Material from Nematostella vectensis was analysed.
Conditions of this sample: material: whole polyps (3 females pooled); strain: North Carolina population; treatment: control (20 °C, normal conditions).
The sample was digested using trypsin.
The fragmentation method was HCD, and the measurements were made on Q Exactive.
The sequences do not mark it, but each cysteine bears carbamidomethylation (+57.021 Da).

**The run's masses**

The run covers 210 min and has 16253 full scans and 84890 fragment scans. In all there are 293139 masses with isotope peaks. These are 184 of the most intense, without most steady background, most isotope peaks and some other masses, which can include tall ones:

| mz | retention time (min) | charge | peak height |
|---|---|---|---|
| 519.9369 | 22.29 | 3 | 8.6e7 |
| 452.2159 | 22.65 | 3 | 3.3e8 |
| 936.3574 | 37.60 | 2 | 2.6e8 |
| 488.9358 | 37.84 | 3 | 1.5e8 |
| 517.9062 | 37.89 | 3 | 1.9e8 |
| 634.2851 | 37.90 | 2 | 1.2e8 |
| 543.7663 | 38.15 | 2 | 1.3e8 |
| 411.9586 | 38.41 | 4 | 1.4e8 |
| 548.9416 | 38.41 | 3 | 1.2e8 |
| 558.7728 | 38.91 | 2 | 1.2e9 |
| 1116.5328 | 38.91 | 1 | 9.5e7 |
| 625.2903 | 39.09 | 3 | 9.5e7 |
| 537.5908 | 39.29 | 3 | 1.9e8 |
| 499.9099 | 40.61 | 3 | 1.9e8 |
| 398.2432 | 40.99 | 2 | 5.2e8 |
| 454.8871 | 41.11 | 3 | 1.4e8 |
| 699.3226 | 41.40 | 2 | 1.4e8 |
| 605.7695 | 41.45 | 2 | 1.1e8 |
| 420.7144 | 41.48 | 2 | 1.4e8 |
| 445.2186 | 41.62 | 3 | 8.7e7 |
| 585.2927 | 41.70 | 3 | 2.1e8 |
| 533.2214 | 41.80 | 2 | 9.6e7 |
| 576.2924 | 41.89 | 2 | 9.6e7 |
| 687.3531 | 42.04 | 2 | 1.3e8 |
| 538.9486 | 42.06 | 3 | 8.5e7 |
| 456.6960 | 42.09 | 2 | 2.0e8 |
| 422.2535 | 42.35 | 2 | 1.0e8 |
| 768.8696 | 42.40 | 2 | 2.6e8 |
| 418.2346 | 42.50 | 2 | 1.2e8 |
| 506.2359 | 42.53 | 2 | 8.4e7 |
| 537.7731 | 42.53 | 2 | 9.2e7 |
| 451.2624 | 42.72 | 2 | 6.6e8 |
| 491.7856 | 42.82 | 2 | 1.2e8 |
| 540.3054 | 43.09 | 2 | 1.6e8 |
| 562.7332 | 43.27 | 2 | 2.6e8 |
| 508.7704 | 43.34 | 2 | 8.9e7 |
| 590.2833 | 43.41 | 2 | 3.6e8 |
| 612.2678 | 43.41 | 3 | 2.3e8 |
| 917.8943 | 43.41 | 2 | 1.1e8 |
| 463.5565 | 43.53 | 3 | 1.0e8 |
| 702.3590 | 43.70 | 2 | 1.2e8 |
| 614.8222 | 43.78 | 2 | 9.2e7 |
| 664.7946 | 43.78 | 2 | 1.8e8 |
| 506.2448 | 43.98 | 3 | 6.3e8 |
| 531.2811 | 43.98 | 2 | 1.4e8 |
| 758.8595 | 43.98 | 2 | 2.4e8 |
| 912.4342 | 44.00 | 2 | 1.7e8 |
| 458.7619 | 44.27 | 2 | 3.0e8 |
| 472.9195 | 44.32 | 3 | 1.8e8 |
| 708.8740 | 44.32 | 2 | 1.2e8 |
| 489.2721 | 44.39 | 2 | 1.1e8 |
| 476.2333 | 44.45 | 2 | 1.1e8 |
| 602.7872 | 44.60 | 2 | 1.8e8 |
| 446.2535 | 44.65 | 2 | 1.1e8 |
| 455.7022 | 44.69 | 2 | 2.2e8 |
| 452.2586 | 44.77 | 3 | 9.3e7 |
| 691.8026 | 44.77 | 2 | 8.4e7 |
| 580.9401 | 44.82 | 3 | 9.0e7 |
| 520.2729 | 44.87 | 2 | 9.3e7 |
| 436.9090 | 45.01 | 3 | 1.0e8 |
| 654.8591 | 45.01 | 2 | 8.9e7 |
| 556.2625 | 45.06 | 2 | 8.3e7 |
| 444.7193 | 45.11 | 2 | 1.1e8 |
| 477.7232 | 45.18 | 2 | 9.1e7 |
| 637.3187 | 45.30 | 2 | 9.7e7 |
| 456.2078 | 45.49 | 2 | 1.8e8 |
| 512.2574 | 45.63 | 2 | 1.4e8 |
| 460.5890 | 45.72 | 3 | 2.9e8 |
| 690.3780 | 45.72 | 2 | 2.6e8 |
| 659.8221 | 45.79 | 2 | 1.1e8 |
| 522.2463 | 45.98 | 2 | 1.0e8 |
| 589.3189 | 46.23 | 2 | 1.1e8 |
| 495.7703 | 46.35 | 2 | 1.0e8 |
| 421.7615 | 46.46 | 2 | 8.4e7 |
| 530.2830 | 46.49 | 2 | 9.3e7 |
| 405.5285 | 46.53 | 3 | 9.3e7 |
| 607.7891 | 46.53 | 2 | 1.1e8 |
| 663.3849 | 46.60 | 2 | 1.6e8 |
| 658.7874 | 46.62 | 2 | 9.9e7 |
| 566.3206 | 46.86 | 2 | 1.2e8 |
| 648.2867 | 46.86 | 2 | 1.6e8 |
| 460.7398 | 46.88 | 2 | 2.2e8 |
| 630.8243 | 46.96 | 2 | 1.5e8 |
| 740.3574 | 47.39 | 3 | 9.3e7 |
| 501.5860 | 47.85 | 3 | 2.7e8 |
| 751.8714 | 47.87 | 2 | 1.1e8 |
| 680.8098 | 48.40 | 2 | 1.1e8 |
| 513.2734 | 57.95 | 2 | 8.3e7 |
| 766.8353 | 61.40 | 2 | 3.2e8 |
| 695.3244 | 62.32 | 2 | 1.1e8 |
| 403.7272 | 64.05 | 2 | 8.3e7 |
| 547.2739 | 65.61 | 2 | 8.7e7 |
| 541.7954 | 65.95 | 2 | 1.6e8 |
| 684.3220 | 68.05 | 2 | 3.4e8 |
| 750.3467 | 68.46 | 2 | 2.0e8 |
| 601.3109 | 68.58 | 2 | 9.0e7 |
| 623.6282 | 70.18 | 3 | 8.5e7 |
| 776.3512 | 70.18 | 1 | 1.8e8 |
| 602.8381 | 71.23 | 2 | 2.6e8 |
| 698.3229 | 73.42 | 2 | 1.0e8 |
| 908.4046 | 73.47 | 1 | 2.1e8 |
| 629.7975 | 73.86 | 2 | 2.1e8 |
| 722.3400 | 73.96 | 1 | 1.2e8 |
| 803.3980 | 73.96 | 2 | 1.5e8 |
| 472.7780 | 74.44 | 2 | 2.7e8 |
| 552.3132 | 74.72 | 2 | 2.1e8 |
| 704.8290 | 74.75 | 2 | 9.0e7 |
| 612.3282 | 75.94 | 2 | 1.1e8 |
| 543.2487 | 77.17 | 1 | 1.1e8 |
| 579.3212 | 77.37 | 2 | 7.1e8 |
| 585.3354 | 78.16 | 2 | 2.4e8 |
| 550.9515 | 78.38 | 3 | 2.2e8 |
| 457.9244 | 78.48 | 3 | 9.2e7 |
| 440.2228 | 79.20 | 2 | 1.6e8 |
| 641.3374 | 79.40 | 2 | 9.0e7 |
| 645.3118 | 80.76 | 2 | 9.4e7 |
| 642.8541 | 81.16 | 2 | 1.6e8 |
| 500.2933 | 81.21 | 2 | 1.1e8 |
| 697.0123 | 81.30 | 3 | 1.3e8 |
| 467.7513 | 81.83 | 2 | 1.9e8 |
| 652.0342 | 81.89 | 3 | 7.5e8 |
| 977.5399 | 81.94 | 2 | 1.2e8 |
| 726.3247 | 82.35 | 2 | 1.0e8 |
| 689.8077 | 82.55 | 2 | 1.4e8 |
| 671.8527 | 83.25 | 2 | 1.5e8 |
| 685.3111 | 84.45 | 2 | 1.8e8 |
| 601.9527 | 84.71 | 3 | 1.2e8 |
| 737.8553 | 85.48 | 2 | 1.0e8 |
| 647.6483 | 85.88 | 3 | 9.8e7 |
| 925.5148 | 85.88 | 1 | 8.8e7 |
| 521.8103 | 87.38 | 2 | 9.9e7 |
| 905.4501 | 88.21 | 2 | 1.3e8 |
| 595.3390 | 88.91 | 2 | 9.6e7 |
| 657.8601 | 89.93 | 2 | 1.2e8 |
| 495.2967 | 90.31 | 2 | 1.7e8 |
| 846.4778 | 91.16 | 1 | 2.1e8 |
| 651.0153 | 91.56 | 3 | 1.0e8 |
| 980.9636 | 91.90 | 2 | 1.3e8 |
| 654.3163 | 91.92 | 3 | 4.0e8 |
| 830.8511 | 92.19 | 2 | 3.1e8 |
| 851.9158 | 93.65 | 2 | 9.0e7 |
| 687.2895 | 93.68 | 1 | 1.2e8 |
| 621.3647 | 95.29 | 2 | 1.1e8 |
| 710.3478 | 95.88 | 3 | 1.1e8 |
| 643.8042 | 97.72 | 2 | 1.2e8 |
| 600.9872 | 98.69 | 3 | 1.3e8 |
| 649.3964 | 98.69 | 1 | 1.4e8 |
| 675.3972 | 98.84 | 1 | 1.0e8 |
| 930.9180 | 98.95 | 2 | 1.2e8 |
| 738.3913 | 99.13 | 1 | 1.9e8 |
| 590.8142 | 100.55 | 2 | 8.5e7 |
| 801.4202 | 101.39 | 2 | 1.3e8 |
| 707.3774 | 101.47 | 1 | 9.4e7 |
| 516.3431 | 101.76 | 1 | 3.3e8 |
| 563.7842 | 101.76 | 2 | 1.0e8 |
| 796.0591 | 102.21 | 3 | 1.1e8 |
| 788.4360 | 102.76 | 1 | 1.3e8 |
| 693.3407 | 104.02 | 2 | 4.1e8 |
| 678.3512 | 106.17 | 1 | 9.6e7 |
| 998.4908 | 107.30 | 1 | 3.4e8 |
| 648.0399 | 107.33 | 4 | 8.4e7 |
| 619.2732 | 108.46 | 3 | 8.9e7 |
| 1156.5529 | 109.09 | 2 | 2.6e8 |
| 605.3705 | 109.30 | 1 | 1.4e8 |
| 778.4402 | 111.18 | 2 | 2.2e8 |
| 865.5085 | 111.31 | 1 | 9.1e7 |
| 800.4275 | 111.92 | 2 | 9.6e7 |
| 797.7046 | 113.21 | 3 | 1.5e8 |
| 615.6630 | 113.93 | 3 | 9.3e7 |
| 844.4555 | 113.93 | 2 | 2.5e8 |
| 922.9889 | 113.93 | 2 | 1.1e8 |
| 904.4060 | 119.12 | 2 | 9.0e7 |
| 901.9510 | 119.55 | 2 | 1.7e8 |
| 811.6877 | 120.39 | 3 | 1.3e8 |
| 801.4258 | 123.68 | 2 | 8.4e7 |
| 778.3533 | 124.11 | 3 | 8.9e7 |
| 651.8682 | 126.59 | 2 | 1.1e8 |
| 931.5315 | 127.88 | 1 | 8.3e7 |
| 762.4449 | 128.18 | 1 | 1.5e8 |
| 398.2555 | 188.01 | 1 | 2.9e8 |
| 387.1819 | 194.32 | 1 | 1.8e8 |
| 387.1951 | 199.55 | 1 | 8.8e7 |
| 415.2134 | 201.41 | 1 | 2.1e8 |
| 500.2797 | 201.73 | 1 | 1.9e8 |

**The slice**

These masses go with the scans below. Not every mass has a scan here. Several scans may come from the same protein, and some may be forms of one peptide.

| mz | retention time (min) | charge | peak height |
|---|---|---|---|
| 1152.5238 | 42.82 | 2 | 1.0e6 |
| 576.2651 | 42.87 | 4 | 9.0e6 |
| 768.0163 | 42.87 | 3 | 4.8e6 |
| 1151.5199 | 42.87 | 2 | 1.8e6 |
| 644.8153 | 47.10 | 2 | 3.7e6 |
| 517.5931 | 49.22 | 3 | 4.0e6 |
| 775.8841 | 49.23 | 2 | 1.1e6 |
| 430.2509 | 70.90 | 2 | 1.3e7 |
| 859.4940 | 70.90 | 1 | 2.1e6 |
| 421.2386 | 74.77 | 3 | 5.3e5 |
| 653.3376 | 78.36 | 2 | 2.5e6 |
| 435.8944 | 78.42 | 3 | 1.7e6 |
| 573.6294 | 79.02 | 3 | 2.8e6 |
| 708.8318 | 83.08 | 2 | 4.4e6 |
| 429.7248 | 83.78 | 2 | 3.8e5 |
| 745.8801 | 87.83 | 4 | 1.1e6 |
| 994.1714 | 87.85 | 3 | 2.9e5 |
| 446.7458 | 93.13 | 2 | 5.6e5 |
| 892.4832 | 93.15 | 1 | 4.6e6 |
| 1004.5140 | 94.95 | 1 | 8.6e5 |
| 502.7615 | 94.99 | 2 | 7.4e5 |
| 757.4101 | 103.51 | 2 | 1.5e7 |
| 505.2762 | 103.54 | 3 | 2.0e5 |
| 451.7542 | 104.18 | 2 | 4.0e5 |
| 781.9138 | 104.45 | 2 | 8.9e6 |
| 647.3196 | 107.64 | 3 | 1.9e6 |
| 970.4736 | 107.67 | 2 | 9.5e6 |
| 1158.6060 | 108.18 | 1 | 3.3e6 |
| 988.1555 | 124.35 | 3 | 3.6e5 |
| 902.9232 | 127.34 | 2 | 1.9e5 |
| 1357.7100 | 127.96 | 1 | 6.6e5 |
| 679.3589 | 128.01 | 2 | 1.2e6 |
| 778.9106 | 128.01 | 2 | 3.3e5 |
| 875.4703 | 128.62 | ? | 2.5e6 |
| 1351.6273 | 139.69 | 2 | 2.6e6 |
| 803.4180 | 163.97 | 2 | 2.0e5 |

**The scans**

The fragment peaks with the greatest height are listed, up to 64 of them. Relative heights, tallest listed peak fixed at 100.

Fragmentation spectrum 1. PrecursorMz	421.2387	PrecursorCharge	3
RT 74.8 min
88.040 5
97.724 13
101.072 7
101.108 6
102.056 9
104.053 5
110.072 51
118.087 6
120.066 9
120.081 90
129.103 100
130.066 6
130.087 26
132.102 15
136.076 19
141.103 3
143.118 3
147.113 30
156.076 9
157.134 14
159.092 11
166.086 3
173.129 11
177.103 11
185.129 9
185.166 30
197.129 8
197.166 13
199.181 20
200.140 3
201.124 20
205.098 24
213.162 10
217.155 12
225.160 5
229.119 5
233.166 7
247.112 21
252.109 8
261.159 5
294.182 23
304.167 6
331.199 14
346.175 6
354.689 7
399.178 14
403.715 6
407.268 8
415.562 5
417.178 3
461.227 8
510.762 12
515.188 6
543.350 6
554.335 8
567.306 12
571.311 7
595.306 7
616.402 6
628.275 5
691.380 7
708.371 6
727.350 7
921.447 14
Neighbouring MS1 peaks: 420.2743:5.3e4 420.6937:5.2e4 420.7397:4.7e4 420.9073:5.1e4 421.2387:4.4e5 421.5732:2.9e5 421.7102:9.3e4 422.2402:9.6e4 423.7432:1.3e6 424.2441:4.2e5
Potential peptides:
1) KLVDDHFLFK 0.99
Labelled peaks:
129.10  y1-H2O
120.08  imm. F
110.07  imm. H
147.11  y1
130.09  y1-NH3
294.18  y2
921.45  y7
510.76  y8++
567.31  y9++
554.34  y4
461.23  y7++
407.27  y3
354.69  b6++
571.31  b5
346.18  b6-NH3++
515.19  int(DDHF)
403.72  y6++
708.37  b6
101.11  a1
225.16  b2-NH3
415.56  precursor-NH3+++
88.04  imm. D

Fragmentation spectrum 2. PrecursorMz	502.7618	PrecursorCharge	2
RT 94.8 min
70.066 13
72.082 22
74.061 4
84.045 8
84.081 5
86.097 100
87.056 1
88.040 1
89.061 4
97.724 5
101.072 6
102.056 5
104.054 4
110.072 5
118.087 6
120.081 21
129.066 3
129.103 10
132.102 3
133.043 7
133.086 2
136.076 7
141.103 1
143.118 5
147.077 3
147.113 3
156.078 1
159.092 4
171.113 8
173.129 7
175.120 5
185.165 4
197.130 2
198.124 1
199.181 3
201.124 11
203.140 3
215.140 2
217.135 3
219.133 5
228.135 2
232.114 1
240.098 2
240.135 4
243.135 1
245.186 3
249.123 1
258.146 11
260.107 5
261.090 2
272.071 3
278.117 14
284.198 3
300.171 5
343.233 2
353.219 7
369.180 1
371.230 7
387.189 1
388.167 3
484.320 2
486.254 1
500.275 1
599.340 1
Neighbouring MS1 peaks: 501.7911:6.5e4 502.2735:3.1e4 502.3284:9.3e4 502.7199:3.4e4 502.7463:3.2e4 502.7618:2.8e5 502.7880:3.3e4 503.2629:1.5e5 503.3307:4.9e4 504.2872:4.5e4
Potential peptides:
1) LGLSEVQCV 0.90
Labelled peaks:
86.10  imm. L/I
72.08  imm. V
278.12  y2
201.12  int(LS)
258.15  int(GLS)
84.05  imm. E-H2O
171.11  b2
173.13  int(LS-CO)
133.04  imm. C(cam)
371.23  b4
353.22  b4-H2O
118.09  y1
101.07  imm. Q
143.12  a2
102.06  imm. E
260.11  y2-H2O
240.14  int(GLS-H2O)
388.17  y3-H2O
284.20  b3
343.23  a4
228.14  int(VQ)
500.28  b5
599.34  b6
387.19  int(GLSE)

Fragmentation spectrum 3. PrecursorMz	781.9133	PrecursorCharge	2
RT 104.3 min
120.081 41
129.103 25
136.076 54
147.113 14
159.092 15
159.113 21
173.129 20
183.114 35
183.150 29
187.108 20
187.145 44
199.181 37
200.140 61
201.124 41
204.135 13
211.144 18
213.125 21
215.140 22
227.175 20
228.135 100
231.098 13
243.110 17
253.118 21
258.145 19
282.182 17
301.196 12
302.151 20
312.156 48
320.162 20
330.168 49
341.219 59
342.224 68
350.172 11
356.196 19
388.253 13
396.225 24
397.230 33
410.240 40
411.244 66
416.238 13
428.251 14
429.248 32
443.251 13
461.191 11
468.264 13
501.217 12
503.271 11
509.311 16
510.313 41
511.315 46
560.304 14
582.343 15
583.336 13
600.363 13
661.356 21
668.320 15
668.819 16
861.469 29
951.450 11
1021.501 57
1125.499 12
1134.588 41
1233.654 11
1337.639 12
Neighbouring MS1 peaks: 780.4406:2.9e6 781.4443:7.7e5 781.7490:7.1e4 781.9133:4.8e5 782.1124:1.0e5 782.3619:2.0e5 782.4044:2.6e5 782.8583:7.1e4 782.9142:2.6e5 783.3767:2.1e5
Potential peptides:
1) VTEVLCSLTGDLAGK 0.99
Labelled peaks:
1021.50  y10
330.17  b3
312.16  b3-H2O
201.12  b2
1134.59  y11
183.11  b2-H2O
861.47  y9
129.10  y1-H2O
661.36  y7
173.13  a2
187.11  y2-NH3
258.15  y3-NH3
147.11  y1
560.30  y6
388.25  y4
204.14  y2
443.25  int(TEVL)
1233.65  y12

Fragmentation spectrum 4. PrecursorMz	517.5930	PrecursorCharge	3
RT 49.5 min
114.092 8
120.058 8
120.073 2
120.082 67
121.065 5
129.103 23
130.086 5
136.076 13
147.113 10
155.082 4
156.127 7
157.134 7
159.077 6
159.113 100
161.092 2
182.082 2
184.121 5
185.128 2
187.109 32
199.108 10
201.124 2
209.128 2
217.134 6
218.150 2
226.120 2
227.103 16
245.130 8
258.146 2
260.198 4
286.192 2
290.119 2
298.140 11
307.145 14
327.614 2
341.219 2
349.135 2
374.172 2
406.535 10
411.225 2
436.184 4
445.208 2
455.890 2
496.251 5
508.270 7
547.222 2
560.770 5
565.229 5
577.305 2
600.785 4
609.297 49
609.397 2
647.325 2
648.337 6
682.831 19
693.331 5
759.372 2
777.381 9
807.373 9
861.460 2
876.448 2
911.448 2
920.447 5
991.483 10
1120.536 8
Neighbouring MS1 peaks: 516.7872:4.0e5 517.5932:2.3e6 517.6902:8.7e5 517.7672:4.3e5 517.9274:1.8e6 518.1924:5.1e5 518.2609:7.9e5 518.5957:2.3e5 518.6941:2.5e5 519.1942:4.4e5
Potential peptides:
1) SVFPEALNKEECK 0.99
Labelled peaks:
159.11  a2
120.08  imm. F
609.30  y10++
187.11  b2
129.10  y1-H2O
682.83  y11++
227.10  int(PE)
307.15  y2
298.14  int(PEA)
147.11  y1
991.48  y8
406.54  y10+++
199.11  int(PE-CO)
807.37  y6
245.13  int(FP)
1120.54  y9
157.13  int(AL-CO)
217.13  int(FP-CO)
693.33  y5
920.45  y7
565.23  y4
560.77  y9++
496.25  y8++
130.09  y1-NH3
600.79  y10-NH3++
436.18  y3
258.15  int(KE)
185.13  int(AL)
445.21  int(FPEA)
374.17  int(FPE)
411.23  int(PEAL)
290.12  y2-NH3
547.22  y4-H2O

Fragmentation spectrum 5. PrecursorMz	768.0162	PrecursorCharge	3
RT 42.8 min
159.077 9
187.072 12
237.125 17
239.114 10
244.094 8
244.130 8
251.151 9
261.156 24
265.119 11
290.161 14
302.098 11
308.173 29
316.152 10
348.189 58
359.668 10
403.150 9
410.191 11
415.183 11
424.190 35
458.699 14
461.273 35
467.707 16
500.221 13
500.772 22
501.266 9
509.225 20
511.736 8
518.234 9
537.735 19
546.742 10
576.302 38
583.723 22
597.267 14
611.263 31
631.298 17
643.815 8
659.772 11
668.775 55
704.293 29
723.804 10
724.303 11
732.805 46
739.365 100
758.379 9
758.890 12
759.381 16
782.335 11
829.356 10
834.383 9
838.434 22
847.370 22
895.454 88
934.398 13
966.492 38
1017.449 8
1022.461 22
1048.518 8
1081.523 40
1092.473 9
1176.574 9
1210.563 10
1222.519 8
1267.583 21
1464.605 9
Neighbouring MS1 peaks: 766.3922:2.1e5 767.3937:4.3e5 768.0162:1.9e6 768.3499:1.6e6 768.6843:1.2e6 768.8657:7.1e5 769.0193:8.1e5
Potential peptides:
1) GIHGEHSESTGEDAGVYDISNK 0.99
Labelled peaks:
739.37  y6
895.45  y8
348.19  y3
668.78  b13++
732.81  b15++
1081.52  y10
576.30  y5
966.49  y9
424.19  b8++
461.27  y4
611.26  b12++
704.29  b14++
308.17  b3
261.16  y2
847.37  b8
838.43  y7
1267.58  y12
509.23  b10-H2O++
537.74  b11-H2O++
631.30  b6
467.71  b9++
458.70  b9-H2O++
290.16  b3-H2O
597.27  y11-NH3++
934.40  b9
187.07  int(GE)
782.34  b16++
302.10  int(GED)
659.77  b13-H2O++
415.18  b8-H2O++
724.30  b15-H2O++ M+1
359.67  b7++
829.36  b8-H2O
723.80  b15-H2O++
1210.56  y11
546.74  b11++
316.15  b6++
1464.61  b15
403.15  int(TGED)
159.08  int(TG)
1092.47  b11
518.23  b10++
251.15  int(IH)
244.13  y2-NH3
1017.45  b10-H2O
244.09  int(DAG)

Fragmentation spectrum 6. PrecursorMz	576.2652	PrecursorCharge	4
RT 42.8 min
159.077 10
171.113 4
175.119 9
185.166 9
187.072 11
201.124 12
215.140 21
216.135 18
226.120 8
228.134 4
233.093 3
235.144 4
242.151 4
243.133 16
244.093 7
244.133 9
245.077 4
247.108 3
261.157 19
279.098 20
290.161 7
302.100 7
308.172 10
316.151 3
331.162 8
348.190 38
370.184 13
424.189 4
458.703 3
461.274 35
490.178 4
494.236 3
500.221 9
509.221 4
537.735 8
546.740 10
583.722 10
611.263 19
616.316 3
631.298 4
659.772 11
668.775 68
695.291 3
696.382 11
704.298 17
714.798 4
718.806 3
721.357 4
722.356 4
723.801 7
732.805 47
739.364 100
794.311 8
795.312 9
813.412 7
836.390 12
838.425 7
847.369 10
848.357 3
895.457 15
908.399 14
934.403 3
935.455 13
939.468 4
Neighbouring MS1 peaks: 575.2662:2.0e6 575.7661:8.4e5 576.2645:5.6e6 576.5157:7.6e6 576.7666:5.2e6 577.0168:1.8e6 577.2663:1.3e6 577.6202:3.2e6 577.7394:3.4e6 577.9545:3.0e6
The same neutral mass as scan 5, at another charge and at about the same time. Shared peaks include that scan's b14++, b15++, y2, y3, y4, y6, y7 and y8.
Potential peptides:
1) GIHGEHSESTGEDAGVYDISNK 0.99
Labelled peaks:
739.36  y6
668.78  b13++
732.81  b15++
348.19  y3
461.27  y4
279.10  int(YD)
611.26  b12++
261.16  y2
704.30  b14++
895.46  y8
370.18  y6++
201.12  int(IS)
659.77  b13-H2O++
187.07  int(GE)
847.37  b8
308.17  b3
546.74  b11++
159.08  int(TG)
244.13  y2-NH3
537.74  b11-H2O++
331.16  y3-NH3
244.09  int(DAG)
723.80  b15-H2O++
838.43  y7
302.10  int(GED)
290.16  b3-H2O
245.08  int(ED)
424.19  b8++
631.30  b6
228.13  int(AGV)
509.22  b10-H2O++
721.36  y6-H2O
171.11  b2
934.40  b9
494.24  b5
316.15  b6++
695.29  b14-H2O++
458.70  b9-H2O++

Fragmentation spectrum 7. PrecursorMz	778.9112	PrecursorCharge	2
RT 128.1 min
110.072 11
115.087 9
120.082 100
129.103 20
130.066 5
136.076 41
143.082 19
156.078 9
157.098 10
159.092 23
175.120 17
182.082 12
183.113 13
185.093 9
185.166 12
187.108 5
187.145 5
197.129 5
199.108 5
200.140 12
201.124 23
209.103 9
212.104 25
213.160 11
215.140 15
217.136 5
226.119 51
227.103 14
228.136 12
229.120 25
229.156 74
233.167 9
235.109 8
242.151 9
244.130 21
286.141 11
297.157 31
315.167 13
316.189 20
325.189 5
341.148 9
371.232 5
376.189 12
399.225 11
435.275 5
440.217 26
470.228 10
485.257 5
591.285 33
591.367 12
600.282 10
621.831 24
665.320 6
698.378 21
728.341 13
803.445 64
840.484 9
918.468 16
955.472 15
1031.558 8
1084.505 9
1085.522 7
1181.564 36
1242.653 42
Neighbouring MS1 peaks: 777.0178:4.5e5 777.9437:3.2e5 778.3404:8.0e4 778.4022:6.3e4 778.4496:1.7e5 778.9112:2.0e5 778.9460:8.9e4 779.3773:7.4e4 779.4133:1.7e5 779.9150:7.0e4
Potential peptides:
1) (+43.01)-VTAPNLDPDGVFIR 0.90
Labelled peaks:
120.08  imm. F
803.45  y7
226.12  b2-H2O
1242.65  y11
297.16  b3-H2O
440.22  int(PNLD)
621.83  y11++
244.13  b2
143.08  b1
175.12  y1
918.47  y8
315.17  b3
591.37  y5
115.09  a1
1031.56  y9
325.19  int(PNL)
435.28  y3

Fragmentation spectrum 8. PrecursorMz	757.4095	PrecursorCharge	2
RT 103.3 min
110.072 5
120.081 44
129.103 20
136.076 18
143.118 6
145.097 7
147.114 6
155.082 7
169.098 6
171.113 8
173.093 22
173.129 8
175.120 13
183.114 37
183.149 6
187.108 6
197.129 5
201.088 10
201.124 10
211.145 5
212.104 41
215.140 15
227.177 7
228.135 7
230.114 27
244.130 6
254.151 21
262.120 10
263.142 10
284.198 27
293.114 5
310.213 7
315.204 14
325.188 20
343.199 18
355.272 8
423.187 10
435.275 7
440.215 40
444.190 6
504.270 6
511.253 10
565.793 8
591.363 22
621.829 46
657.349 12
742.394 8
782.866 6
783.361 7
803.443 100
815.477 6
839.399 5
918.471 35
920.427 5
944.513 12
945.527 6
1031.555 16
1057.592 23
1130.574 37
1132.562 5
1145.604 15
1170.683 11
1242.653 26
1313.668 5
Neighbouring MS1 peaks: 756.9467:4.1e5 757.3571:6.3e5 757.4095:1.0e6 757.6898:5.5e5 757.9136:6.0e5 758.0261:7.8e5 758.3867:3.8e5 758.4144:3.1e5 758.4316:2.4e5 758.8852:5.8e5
Relative to scan 7, the neutral mass is about 43.00 Da lighter. Recurring here: scan 7's y1, y3, y5, y7, y8, y9, y11 and y11++. Shifted by that mass: that scan's b2 to 201.12.
Potential peptides:
1) VTAPNLDPDGVFIR 0.99
Labelled peaks:
803.44  y7
621.83  y11++
120.08  imm. F
212.10  int(PN)
440.22  int(PNLD)
183.11  b2-H2O
918.47  y8
1242.65  y11
591.36  y5
173.09  int(TA)
254.15  b3-H2O
325.19  int(PNL)
1031.56  y9
1145.60  y10
175.12  y1
657.35  y12++
201.12  b2
173.13  a2
155.08  int(TA-H2O)
435.28  y3
228.14  int(NL)
145.10  int(TA-CO)
169.10  int(AP)

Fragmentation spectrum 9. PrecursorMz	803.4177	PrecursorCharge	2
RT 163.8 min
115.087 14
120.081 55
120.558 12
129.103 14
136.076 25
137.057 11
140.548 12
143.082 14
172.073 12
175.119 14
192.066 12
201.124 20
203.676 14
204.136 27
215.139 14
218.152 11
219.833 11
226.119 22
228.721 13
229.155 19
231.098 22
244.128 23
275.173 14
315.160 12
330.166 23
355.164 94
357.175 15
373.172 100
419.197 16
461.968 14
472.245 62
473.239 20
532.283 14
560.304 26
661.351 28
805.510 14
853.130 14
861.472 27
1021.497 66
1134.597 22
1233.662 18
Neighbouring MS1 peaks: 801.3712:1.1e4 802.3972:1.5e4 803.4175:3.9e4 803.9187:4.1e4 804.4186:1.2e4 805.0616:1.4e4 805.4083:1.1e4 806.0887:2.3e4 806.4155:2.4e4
Against scan 3, this peptide measures about 43.01 Da heavier. The peaks in common include that scan's y2, y6, y7, y9, y10, y11 and y12. Moved by the same mass: that scan's b2 to 244.13, b3 to 373.17.
Potential peptides:
1) (+43.01)-VTEVLCSLTGDLAGK 0.85
2) another sequence or form 0.15
Labelled peaks:
373.17  b3
355.16  b3-H2O
1021.50  y10
472.25  b4
661.35  y7
861.47  y9
204.14  y2
560.30  y6
330.17  int(TEV)
244.13  b2
1134.60  y11
226.12  b2-H2O
231.10  int(TE)
201.12  int(SL)
1233.66  y12
275.17  y3
115.09  a1
143.08  b1
129.10  y1-H2O
215.14  int(LT)

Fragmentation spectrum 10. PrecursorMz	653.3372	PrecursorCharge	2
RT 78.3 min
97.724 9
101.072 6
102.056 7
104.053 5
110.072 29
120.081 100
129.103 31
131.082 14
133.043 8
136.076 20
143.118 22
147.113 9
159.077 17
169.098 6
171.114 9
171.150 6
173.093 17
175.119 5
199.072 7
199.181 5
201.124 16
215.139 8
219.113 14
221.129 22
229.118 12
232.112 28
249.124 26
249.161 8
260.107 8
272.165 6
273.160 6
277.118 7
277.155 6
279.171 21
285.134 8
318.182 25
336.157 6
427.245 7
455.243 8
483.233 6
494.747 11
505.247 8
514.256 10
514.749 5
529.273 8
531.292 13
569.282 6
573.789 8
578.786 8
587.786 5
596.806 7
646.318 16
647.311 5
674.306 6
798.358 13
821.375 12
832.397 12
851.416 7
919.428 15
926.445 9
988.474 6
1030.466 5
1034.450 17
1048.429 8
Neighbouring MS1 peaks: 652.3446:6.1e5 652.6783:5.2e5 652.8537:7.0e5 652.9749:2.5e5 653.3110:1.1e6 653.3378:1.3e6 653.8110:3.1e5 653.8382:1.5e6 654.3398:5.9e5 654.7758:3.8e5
Potential peptides:
1) GIFHNNDKTFL 0.99
Labelled peaks:
120.08  imm. F
110.07  imm. H
318.18  b3
143.12  a2
279.17  y2
798.36  b7
494.75  y8++
514.26  b9++
926.45  b8
171.11  b2
455.24  b4
578.79  b10-H2O++
505.25  b9-H2O++
851.42  y7
427.25  a4
569.28  b5
988.47  y8
587.79  b10++

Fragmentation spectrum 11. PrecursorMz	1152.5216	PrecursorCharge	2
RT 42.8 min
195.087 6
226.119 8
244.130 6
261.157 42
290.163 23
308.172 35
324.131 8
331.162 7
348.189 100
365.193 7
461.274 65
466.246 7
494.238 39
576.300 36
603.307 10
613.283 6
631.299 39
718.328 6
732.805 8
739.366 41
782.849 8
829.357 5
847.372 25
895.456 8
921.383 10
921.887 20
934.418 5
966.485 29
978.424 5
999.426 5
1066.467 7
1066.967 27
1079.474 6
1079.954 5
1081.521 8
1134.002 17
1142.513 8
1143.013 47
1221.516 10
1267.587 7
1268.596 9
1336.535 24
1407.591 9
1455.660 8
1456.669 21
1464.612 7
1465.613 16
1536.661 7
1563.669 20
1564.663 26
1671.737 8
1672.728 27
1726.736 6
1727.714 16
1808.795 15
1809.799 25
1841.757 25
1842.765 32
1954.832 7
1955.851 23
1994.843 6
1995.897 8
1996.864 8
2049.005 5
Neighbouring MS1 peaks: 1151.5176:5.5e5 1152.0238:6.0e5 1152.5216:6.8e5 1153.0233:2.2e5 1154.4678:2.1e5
Potential peptides:
1) GIHGEHSESTGEDAGVYDISNK isolated at M+2 0.99
Labelled peaks:
348.19  y3
461.27  y4
1143.01  precursor-NH3++
261.16  y2
739.37  y6
631.30  b6
494.24  b5
576.30  y5
308.17  b3
1842.77  b18 M+1
966.49  y9
1672.73  y16 M+1
1066.97  y20++ M+1
1564.66  b16 M+1
847.37  b8
1841.76  b18
1809.80  y17 M+1
1336.54  b13
1955.85  b19 M+1
290.16  b3-H2O
1456.67  y14 M+1
921.89  b18++ M+1
1563.67  b16
1465.61  b15 M+1
1808.80  y17
921.38  b18++
1221.52  b12
1268.60  y12 M+1
1407.59  b14
1671.74  y16
1455.66  y14
895.46  y8
1081.52  y10
1142.51  precursor-H2O++
324.13  int(HGE)
732.81  b15++
1954.83  b19
1464.61  b15
466.25  a5
1066.47  y20++
1267.59  y12
365.19  b4
331.16  y3-NH3
195.09  int(HG)
1726.74  b17
718.33  b7
613.28  b6-H2O
1994.84  y19
244.13  y2-NH3
829.36  b8-H2O

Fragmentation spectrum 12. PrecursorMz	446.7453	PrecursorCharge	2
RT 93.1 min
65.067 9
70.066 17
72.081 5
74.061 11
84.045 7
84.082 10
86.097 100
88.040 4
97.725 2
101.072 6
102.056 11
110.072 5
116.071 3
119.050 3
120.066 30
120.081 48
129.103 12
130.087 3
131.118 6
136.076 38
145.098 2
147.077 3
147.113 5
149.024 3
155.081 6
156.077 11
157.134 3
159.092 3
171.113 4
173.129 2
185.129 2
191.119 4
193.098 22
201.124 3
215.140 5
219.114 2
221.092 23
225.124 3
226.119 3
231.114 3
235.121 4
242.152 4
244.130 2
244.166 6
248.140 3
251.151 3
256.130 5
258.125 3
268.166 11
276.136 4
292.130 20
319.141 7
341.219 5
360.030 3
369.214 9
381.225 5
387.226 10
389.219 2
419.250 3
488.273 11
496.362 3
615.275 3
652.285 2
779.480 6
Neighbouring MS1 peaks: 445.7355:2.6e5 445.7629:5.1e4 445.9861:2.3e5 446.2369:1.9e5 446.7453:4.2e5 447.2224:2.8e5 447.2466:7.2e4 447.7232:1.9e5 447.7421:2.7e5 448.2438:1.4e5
Potential peptides:
1) GYALTPGLT 0.98
Labelled peaks:
86.10  imm. L/I
136.08  imm. Y
120.07  y1
221.09  b2
193.10  a2
292.13  b3
70.07  imm. P
488.27  y5
102.06  y1-H2O
268.17  int(PGL)
74.06  imm. T
387.23  y4
369.21  y4-H2O
155.08  int(PG)
256.13  int(TPG)
215.14  y2-H2O
171.11  int(GL)
157.13  int(AL-CO)
185.13  int(AL)

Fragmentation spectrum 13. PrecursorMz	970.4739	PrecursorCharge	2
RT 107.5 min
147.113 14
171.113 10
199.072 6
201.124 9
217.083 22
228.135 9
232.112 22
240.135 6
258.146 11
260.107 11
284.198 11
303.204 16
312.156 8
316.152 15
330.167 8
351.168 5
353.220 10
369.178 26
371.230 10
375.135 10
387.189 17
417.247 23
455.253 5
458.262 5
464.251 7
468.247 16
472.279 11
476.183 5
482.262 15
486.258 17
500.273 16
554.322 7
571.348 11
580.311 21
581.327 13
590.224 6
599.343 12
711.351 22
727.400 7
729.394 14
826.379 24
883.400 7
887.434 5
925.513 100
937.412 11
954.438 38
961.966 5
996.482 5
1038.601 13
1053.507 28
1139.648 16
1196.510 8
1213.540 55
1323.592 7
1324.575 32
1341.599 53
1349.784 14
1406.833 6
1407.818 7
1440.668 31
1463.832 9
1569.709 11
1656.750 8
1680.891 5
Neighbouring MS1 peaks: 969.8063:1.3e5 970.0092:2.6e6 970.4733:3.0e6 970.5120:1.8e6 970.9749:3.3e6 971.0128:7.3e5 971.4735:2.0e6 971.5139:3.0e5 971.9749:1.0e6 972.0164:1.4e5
Against scan 2, this peptide measures about 935.42 Da heavier. Recurring here: that scan's b2, b3, b4, b5 and b6. Shifted by that mass: that scan's y1 to 1053.51 (y9 here), y2 to 1213.54 (y10 here).
Potential peptides:
1) LGLSEVQCVQDMYNGVK 0.99
Labelled peaks:
1213.54  y10
1341.60  y11
954.44  y8
1324.58  y11-NH3
1440.67  y12
1053.51  y9
826.38  y7
417.25  y4
711.35  y6
217.08  int(SE)
232.11  int(CV-CO)
580.31  y5
387.19  int(GLSE)
303.20  y3
500.27  b5
316.15  int(SEV)
482.26  b5-H2O
147.11  y1
581.33  b6-H2O
599.34  b6
284.20  b3
260.11  int(CV)
571.35  a6
472.28  a5
1569.71  y13
258.15  int(GLS)
937.41  y8-NH3
171.11  b2
375.14  int(QDM)
353.22  b4-H2O
371.23  b4
228.14  int(VQ)
201.12  int(LS)
1656.75  y14
312.16  int(LSE-H2O)
1196.51  y10-NH3
330.17  int(LSE)
727.40  b7
1323.59  y11-H2O
240.14  int(GLS-H2O)
199.07  int(SE-H2O)
961.97  precursor-NH3++
887.43  b8

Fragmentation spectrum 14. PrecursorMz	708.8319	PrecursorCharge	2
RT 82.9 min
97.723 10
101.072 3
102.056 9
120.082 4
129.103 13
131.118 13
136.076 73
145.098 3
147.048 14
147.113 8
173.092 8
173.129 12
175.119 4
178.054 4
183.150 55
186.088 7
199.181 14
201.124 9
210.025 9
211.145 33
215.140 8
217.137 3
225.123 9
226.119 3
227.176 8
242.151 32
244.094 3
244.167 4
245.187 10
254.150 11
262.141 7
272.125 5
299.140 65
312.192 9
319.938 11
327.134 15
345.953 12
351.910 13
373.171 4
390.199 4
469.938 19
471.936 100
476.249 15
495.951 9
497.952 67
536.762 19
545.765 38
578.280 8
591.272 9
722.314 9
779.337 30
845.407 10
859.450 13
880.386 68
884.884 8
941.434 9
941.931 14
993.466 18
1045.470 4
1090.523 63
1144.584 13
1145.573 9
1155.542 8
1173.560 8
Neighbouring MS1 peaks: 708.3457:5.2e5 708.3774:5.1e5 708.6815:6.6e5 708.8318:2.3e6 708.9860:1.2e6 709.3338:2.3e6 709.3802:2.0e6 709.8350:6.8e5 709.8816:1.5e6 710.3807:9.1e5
Potential peptides:
1) YYPLTGMDEATR 0.99
Labelled peaks:
136.08  imm. Y
880.39  y8
299.14  a2
1090.52  y10
545.77  y10++
779.34  y7
536.76  y10-H2O++
993.47  y9
476.25  y4
327.13  b2
722.31  y6
312.19  int(PLT)
102.06  imm. E
591.27  y5
175.12  y1

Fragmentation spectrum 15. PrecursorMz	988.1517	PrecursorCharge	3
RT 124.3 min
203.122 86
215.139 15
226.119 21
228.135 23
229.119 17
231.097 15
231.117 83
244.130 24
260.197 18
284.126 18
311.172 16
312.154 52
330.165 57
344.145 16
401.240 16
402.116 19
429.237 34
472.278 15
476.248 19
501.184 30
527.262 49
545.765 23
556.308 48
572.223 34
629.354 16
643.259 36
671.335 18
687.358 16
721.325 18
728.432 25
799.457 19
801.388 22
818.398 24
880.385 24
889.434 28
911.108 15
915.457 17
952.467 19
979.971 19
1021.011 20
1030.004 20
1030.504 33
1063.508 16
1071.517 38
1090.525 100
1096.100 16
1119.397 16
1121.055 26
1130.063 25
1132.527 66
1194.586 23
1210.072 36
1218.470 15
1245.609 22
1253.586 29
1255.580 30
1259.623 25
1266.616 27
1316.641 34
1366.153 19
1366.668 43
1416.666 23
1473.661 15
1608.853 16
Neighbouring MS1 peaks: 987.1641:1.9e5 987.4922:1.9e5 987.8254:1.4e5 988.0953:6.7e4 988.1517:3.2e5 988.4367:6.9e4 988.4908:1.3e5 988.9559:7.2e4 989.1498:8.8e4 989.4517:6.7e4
Potential peptides:
1) VTEVLCSLTGDLAGKYYPLTGMDEATR isolated at M+2 0.90
Labelled peaks:
1090.53  y10
330.17  b3
312.15  b3-H2O
1210.07  y22++
429.24  b4
1030.50  y19++ M+1
1253.59  y11
1266.62  y23++
1121.06  y21-H2O++
1130.06  y21++
880.39  y8
1416.67  y12
545.77  y10++
801.39  y14++
1030.00  y19++
476.25  y4
401.24  a4

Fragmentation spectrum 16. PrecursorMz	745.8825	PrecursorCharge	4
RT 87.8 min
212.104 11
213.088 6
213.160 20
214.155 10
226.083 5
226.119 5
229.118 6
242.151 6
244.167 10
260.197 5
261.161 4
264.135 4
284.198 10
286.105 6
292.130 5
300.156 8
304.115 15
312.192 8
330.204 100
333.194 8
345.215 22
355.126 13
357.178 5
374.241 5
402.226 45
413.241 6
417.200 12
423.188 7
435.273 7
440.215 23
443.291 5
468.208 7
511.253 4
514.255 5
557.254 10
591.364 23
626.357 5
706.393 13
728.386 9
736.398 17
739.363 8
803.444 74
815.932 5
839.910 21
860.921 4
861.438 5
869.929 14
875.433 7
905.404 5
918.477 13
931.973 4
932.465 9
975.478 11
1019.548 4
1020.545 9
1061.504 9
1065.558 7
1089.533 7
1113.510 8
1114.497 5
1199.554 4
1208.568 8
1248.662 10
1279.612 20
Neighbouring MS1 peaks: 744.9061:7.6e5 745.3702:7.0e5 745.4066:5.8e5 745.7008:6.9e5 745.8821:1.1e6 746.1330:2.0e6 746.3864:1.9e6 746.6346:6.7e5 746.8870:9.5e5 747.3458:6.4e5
Relative to scan 8, the neutral mass is about 1466.70 Da heavier. The peaks in common include scan 8's y3, y5, y7 and y8.
Potential peptides:
1) LADKHTSDMNPEKVTAPNLDPDGVFIR 0.90
Labelled peaks:
803.44  y7
402.23  y7++
440.22  int(PNLD)
591.36  y5
304.12  int(TSD)
869.93  b16++
706.39  y6
918.48  y8
975.48  b18++
557.25  b10++
1113.51  b10
300.16  b3
1089.53  b20++
435.27  y3
286.11  int(TSD-H2O)
626.36  int(PEKVTA)
860.92  b16-H2O++

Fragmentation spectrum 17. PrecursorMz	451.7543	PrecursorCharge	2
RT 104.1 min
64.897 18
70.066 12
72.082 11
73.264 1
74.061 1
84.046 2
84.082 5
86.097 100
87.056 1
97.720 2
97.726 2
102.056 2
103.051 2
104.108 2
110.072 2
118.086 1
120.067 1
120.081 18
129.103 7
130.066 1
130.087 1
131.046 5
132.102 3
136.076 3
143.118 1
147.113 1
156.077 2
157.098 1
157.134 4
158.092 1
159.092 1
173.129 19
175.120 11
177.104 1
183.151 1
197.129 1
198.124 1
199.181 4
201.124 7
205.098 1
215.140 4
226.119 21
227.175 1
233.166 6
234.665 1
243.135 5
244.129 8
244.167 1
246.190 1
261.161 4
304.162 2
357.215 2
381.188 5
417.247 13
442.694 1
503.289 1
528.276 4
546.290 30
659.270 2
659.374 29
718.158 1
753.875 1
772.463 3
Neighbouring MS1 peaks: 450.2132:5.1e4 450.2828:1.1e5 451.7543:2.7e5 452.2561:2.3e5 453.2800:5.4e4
Potential peptides:
1) (+43.01)-SLLEIER 0.90
Labelled peaks:
86.10  imm. L/I
546.29  y4
659.37  y5
226.12  b2-H2O
417.25  y3
175.12  y1
244.13  b2
131.05  b1
243.14  int(LE)
199.18  int(LL-CO)
528.28  y4-H2O
215.14  int(LE-CO)
772.46  y6
103.05  a1
102.06  imm. E
357.22  b3
304.16  y2
84.05  imm. E-H2O
227.18  int(LL)
158.09  y1-NH3

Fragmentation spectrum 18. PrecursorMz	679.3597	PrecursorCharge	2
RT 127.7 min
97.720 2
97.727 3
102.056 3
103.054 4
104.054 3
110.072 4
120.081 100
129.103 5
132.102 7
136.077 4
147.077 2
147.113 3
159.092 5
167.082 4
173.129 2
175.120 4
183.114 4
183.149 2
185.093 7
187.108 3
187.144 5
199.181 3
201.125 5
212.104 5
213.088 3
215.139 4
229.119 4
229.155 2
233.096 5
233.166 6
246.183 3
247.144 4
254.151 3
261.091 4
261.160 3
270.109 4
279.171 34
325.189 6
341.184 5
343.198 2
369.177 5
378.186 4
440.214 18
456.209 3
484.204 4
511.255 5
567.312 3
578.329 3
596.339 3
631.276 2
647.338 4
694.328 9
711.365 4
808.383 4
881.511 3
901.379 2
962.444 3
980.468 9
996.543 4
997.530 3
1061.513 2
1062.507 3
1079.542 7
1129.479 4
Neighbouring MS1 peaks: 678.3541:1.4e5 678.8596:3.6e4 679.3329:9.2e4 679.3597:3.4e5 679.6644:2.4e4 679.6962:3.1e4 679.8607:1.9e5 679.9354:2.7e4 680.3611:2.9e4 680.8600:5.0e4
Relative to scan 8, this peptide measures about 156.10 Da lighter. Shared peaks include that scan's b2. Shifted by that mass: that scan's y3 to 279.17 (y2 here), y7 to 647.34 (y6 here).
Potential peptides:
1) VTAPNLDPDGVFI 0.99
Labelled peaks:
120.08  imm. F
279.17  y2
440.21  int(PNLD)
694.33  b7-NH3
980.47  b10
185.09  int(DP-CO)
132.10  y1
1079.54  b11
325.19  int(PNL)
212.10  int(PN)
369.18  int(PDGV)
201.13  b2
183.11  b2-H2O
711.37  b7
647.34  y6
247.14  int(VF)
270.11  int(PDG)
229.12  int(LD)
213.09  int(DP)
596.34  b6
962.44  b10-H2O
578.33  b6-H2O
1062.51  b11-NH3
254.15  b3-H2O
261.16  y2-H2O
1061.51  b11-H2O
173.13  a2

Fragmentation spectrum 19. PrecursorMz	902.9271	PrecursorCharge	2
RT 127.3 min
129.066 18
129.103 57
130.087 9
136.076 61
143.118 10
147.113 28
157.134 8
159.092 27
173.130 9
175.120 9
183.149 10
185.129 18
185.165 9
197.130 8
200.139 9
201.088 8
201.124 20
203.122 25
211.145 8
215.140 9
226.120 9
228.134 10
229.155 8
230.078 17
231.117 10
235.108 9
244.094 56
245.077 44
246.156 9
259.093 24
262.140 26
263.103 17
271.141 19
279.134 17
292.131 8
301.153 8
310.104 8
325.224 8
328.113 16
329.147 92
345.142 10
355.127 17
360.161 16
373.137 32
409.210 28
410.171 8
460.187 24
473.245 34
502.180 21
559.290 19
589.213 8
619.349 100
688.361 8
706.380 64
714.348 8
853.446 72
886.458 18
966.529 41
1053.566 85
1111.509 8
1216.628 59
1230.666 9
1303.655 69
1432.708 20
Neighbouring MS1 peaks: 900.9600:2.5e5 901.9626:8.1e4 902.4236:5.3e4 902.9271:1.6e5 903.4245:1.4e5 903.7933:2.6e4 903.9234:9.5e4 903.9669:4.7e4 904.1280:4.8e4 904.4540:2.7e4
Potential peptides:
1) AGDEESYSLFSPLFDK 0.99
Labelled peaks:
619.35  y5
1053.57  y9
853.45  y7
1303.66  y11
706.38  y6
136.08  imm. Y
1216.63  y10
129.10  y1-H2O
244.09  b3
245.08  int(DE)
966.53  y8
473.25  int(PLFD)
373.14  b4
409.21  y3
147.11  y1
262.14  y2
259.09  int(EE)
502.18  b5
1432.71  y12
201.12  int(SL)
129.07  b2
355.13  b4-H2O
263.10  int(FD)
345.14  a4
183.15  int(PL-CO)
173.13  int(SL-CO)
130.09  y1-NH3
235.11  int(FS)
211.15  int(PL)
589.21  b6

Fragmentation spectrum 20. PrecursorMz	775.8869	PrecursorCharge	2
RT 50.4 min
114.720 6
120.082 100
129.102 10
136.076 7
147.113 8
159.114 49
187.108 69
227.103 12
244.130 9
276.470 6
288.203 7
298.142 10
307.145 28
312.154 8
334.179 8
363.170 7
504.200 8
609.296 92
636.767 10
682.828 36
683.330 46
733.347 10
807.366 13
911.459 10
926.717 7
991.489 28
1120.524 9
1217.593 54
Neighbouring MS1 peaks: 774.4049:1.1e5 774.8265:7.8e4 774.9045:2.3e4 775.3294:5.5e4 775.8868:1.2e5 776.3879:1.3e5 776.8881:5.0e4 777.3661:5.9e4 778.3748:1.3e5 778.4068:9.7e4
The same neutral mass as scan 4, in a different charge state. Recurring here: scan 4's b2, y1, y2, y6, y8, y9, y10++ and y11++.
Potential peptides:
1) SVFPEALNKEECK 0.99
Labelled peaks:
120.08  imm. F
609.30  y10++
187.11  b2
1217.59  y10
159.11  a2
683.33  y11++ M+1
682.83  y11++
307.15  y2
991.49  y8
807.37  y6
227.10  int(PE)
129.10  y1-H2O
298.14  int(PEA)
1120.52  y9
334.18  b3
147.11  y1

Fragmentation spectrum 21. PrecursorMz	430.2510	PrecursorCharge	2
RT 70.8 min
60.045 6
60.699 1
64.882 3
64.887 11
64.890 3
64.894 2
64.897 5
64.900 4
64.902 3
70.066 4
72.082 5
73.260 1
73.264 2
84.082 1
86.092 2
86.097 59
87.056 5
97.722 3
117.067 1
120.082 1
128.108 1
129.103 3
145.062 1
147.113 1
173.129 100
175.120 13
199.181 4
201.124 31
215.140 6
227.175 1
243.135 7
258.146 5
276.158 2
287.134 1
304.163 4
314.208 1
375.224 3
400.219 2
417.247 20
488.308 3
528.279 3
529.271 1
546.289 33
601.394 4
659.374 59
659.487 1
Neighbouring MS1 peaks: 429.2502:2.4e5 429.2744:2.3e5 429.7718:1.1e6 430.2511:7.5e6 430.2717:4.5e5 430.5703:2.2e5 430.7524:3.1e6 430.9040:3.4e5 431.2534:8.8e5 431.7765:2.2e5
Against scan 17, this peptide measures about 43.01 Da lighter. Shared peaks include scan 17's y1, y2, y3, y4 and y5. Moved by the same mass: scan 17's b2 to 201.12, b3 to 314.21.
Potential peptides:
1) SLLEIER 0.95
Labelled peaks:
173.13  a2
86.10  imm. L/I
659.37  y5
546.29  y4
201.12  b2
417.25  y3
175.12  y1
243.14  int(LE)
60.05  a1
215.14  int(LE-CO)
304.16  y2
199.18  int(LL-CO)
528.28  y4-H2O
400.22  y3-NH3
227.18  int(LL)
314.21  b3
287.13  y2-NH3
Looks chimeric with: SGLLLVEK (2+, m/z 429.77): b2 145.06, y1 147.11, b3 258.15, y2 276.16, y3 375.22, y4 488.31, y5 601.39

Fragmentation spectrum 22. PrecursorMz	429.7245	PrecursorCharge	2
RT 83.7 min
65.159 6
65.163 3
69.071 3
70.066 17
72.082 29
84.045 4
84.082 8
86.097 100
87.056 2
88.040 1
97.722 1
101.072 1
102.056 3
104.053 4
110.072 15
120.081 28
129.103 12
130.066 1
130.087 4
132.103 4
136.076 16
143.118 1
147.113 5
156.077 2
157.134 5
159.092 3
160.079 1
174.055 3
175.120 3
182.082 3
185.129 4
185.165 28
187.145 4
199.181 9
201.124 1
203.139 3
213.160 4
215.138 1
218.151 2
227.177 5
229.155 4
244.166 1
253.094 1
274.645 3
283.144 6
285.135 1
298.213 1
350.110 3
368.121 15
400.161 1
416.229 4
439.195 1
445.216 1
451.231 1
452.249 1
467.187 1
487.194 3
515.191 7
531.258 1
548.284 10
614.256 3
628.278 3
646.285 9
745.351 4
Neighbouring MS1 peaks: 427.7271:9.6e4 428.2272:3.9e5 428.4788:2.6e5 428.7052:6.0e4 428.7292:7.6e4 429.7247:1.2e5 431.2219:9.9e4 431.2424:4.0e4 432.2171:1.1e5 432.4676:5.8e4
Potential peptides:
1) LVDDHFL 0.70
2) another sequence or form 0.30
Labelled peaks:
86.10  imm. L/I
72.08  imm. V
120.08  imm. F
185.17  a2
110.07  imm. H
368.12  int(DDH)
646.29  y5
515.19  int(DDHF)
132.10  y1
745.35  y6
213.16  b2
416.23  y3
628.28  y5-H2O
400.16  int(DHF)
88.04  imm. D
253.09  int(DH)
285.14  int(HF)
467.19  int(VDDH)
531.26  y4

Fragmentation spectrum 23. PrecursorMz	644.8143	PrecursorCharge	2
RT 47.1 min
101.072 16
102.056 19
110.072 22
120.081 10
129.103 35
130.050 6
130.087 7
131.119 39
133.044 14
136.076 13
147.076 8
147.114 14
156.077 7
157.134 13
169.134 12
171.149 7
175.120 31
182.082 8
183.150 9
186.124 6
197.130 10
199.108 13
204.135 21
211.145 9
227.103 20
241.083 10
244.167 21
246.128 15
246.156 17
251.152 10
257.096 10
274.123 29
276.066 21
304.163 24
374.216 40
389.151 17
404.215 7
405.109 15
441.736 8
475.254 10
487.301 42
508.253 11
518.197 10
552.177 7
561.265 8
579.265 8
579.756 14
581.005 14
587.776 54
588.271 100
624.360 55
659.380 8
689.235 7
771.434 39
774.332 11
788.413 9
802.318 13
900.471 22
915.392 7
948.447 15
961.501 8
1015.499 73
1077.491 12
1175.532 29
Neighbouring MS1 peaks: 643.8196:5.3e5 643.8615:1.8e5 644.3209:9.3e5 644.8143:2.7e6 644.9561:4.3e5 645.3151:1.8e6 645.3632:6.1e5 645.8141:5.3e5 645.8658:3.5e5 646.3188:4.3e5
Potential peptides:
1) ICDEFHIQAR 0.99
Labelled peaks:
588.27  y9++
1015.50  y8
624.36  y5
487.30  y4
374.22  y3
771.43  y6
175.12  y1
274.12  b2
1175.53  y9
900.47  y7
110.07  imm. H
276.07  int(CD)
102.06  imm. E
389.15  b3
246.16  y2
101.07  imm. Q
246.13  a2
405.11  int(CDE)
133.04  imm. C(cam)
579.76  y9-NH3++
802.32  b6
508.25  y8++
774.33  a6
120.08  imm. F
251.15  int(HI)
518.20  b4
441.74  y7-H2O++
579.27  y9-H2O++
552.18  int(CDEF)

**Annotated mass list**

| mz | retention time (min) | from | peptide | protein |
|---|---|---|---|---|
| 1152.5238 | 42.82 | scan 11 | GIHGEHSESTGEDAGVYDISNK isolated at M+2 | Two-domain arginine kinase (I0FXI7) |
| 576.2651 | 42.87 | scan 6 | GIHGEHSESTGEDAGVYDISNK | Two-domain arginine kinase (I0FXI7) |
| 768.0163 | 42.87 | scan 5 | GIHGEHSESTGEDAGVYDISNK | Two-domain arginine kinase (I0FXI7) |
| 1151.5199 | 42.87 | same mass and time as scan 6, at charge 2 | GIHGEHSESTGEDAGVYDISNK | Two-domain arginine kinase (I0FXI7) |
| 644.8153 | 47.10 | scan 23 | ICDEFHIQAR | Two-domain arginine kinase (I0FXI7) |
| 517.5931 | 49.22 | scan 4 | SVFPEALNKEECK | Two-domain arginine kinase (I0FXI7) |
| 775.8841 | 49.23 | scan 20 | SVFPEALNKEECK | Two-domain arginine kinase (I0FXI7) |
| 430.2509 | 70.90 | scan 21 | SLLEIER | Two-domain arginine kinase (I0FXI7) |
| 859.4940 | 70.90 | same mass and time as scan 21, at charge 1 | SLLEIER | Two-domain arginine kinase (I0FXI7) |
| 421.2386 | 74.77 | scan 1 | KLVDDHFLFK | Two-domain arginine kinase (I0FXI7) |
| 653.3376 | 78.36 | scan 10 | GIFHNNDKTFL | Two-domain arginine kinase (I0FXI7) |
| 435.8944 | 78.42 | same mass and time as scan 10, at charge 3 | GIFHNNDKTFL | Two-domain arginine kinase (I0FXI7) |
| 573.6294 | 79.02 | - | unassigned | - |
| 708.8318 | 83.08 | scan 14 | YYPLTGMDEATR | Two-domain arginine kinase (I0FXI7) |
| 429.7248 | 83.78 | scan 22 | LVDDHFL (uncertain) | Two-domain arginine kinase (I0FXI7), if the peptide is right |
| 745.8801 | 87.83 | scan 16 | LADKHTSDMNPEKVTAPNLDPDGVFIR | Two-domain arginine kinase (I0FXI7) |
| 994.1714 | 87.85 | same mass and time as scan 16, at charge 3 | LADKHTSDMNPEKVTAPNLDPDGVFIR | Two-domain arginine kinase (I0FXI7) |
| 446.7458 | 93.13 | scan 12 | GYALTPGLT | Two-domain arginine kinase (I0FXI7) |
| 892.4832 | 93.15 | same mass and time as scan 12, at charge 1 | GYALTPGLT | Two-domain arginine kinase (I0FXI7) |
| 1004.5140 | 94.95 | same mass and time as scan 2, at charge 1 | LGLSEVQCV | Two-domain arginine kinase (I0FXI7) |
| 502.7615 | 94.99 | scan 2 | LGLSEVQCV | Two-domain arginine kinase (I0FXI7) |
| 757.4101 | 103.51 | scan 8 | VTAPNLDPDGVFIR | Two-domain arginine kinase (I0FXI7) |
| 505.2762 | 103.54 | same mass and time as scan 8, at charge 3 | VTAPNLDPDGVFIR | Two-domain arginine kinase (I0FXI7) |
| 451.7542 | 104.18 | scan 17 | (+43.01)-SLLEIER | Two-domain arginine kinase (I0FXI7) |
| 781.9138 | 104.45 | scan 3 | VTEVLCSLTGDLAGK | Two-domain arginine kinase (I0FXI7) |
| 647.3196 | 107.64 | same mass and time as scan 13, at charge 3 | LGLSEVQCVQDMYNGVK | Two-domain arginine kinase (I0FXI7) |
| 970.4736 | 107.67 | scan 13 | LGLSEVQCVQDMYNGVK | Two-domain arginine kinase (I0FXI7) |
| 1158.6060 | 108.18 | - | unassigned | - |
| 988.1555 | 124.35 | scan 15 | VTEVLCSLTGDLAGKYYPLTGMDEATR isolated at M+2 | Two-domain arginine kinase (I0FXI7) |
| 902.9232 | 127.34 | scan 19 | AGDEESYSLFSPLFDK | Two-domain arginine kinase (I0FXI7) |
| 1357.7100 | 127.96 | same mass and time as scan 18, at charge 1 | VTAPNLDPDGVFI | Two-domain arginine kinase (I0FXI7) |
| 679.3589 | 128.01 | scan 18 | VTAPNLDPDGVFI | Two-domain arginine kinase (I0FXI7) |
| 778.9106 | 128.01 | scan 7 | (+43.01)-VTAPNLDPDGVFIR | Two-domain arginine kinase (I0FXI7) |
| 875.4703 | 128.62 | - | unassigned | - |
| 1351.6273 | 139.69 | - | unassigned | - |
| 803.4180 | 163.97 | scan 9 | (+43.01)-VTEVLCSLTGDLAGK | Two-domain arginine kinase (I0FXI7) |

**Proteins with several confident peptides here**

- Scans 1, 2, 3, 4, 5, 6, 7, 8, 9, 10, 11, 12, 13, 14, 15, 16, 17, 18, 19, 20, 21 and 23: 16 peptides of Two-domain arginine kinase (I0FXI7). These scans cover residues 313-334, 337-360, 368-380, 425-440, 451-477, 489-497, 508-534, 536-545, 565-575 and 655-664 of its 714 residues. Scan 22 may belong here too.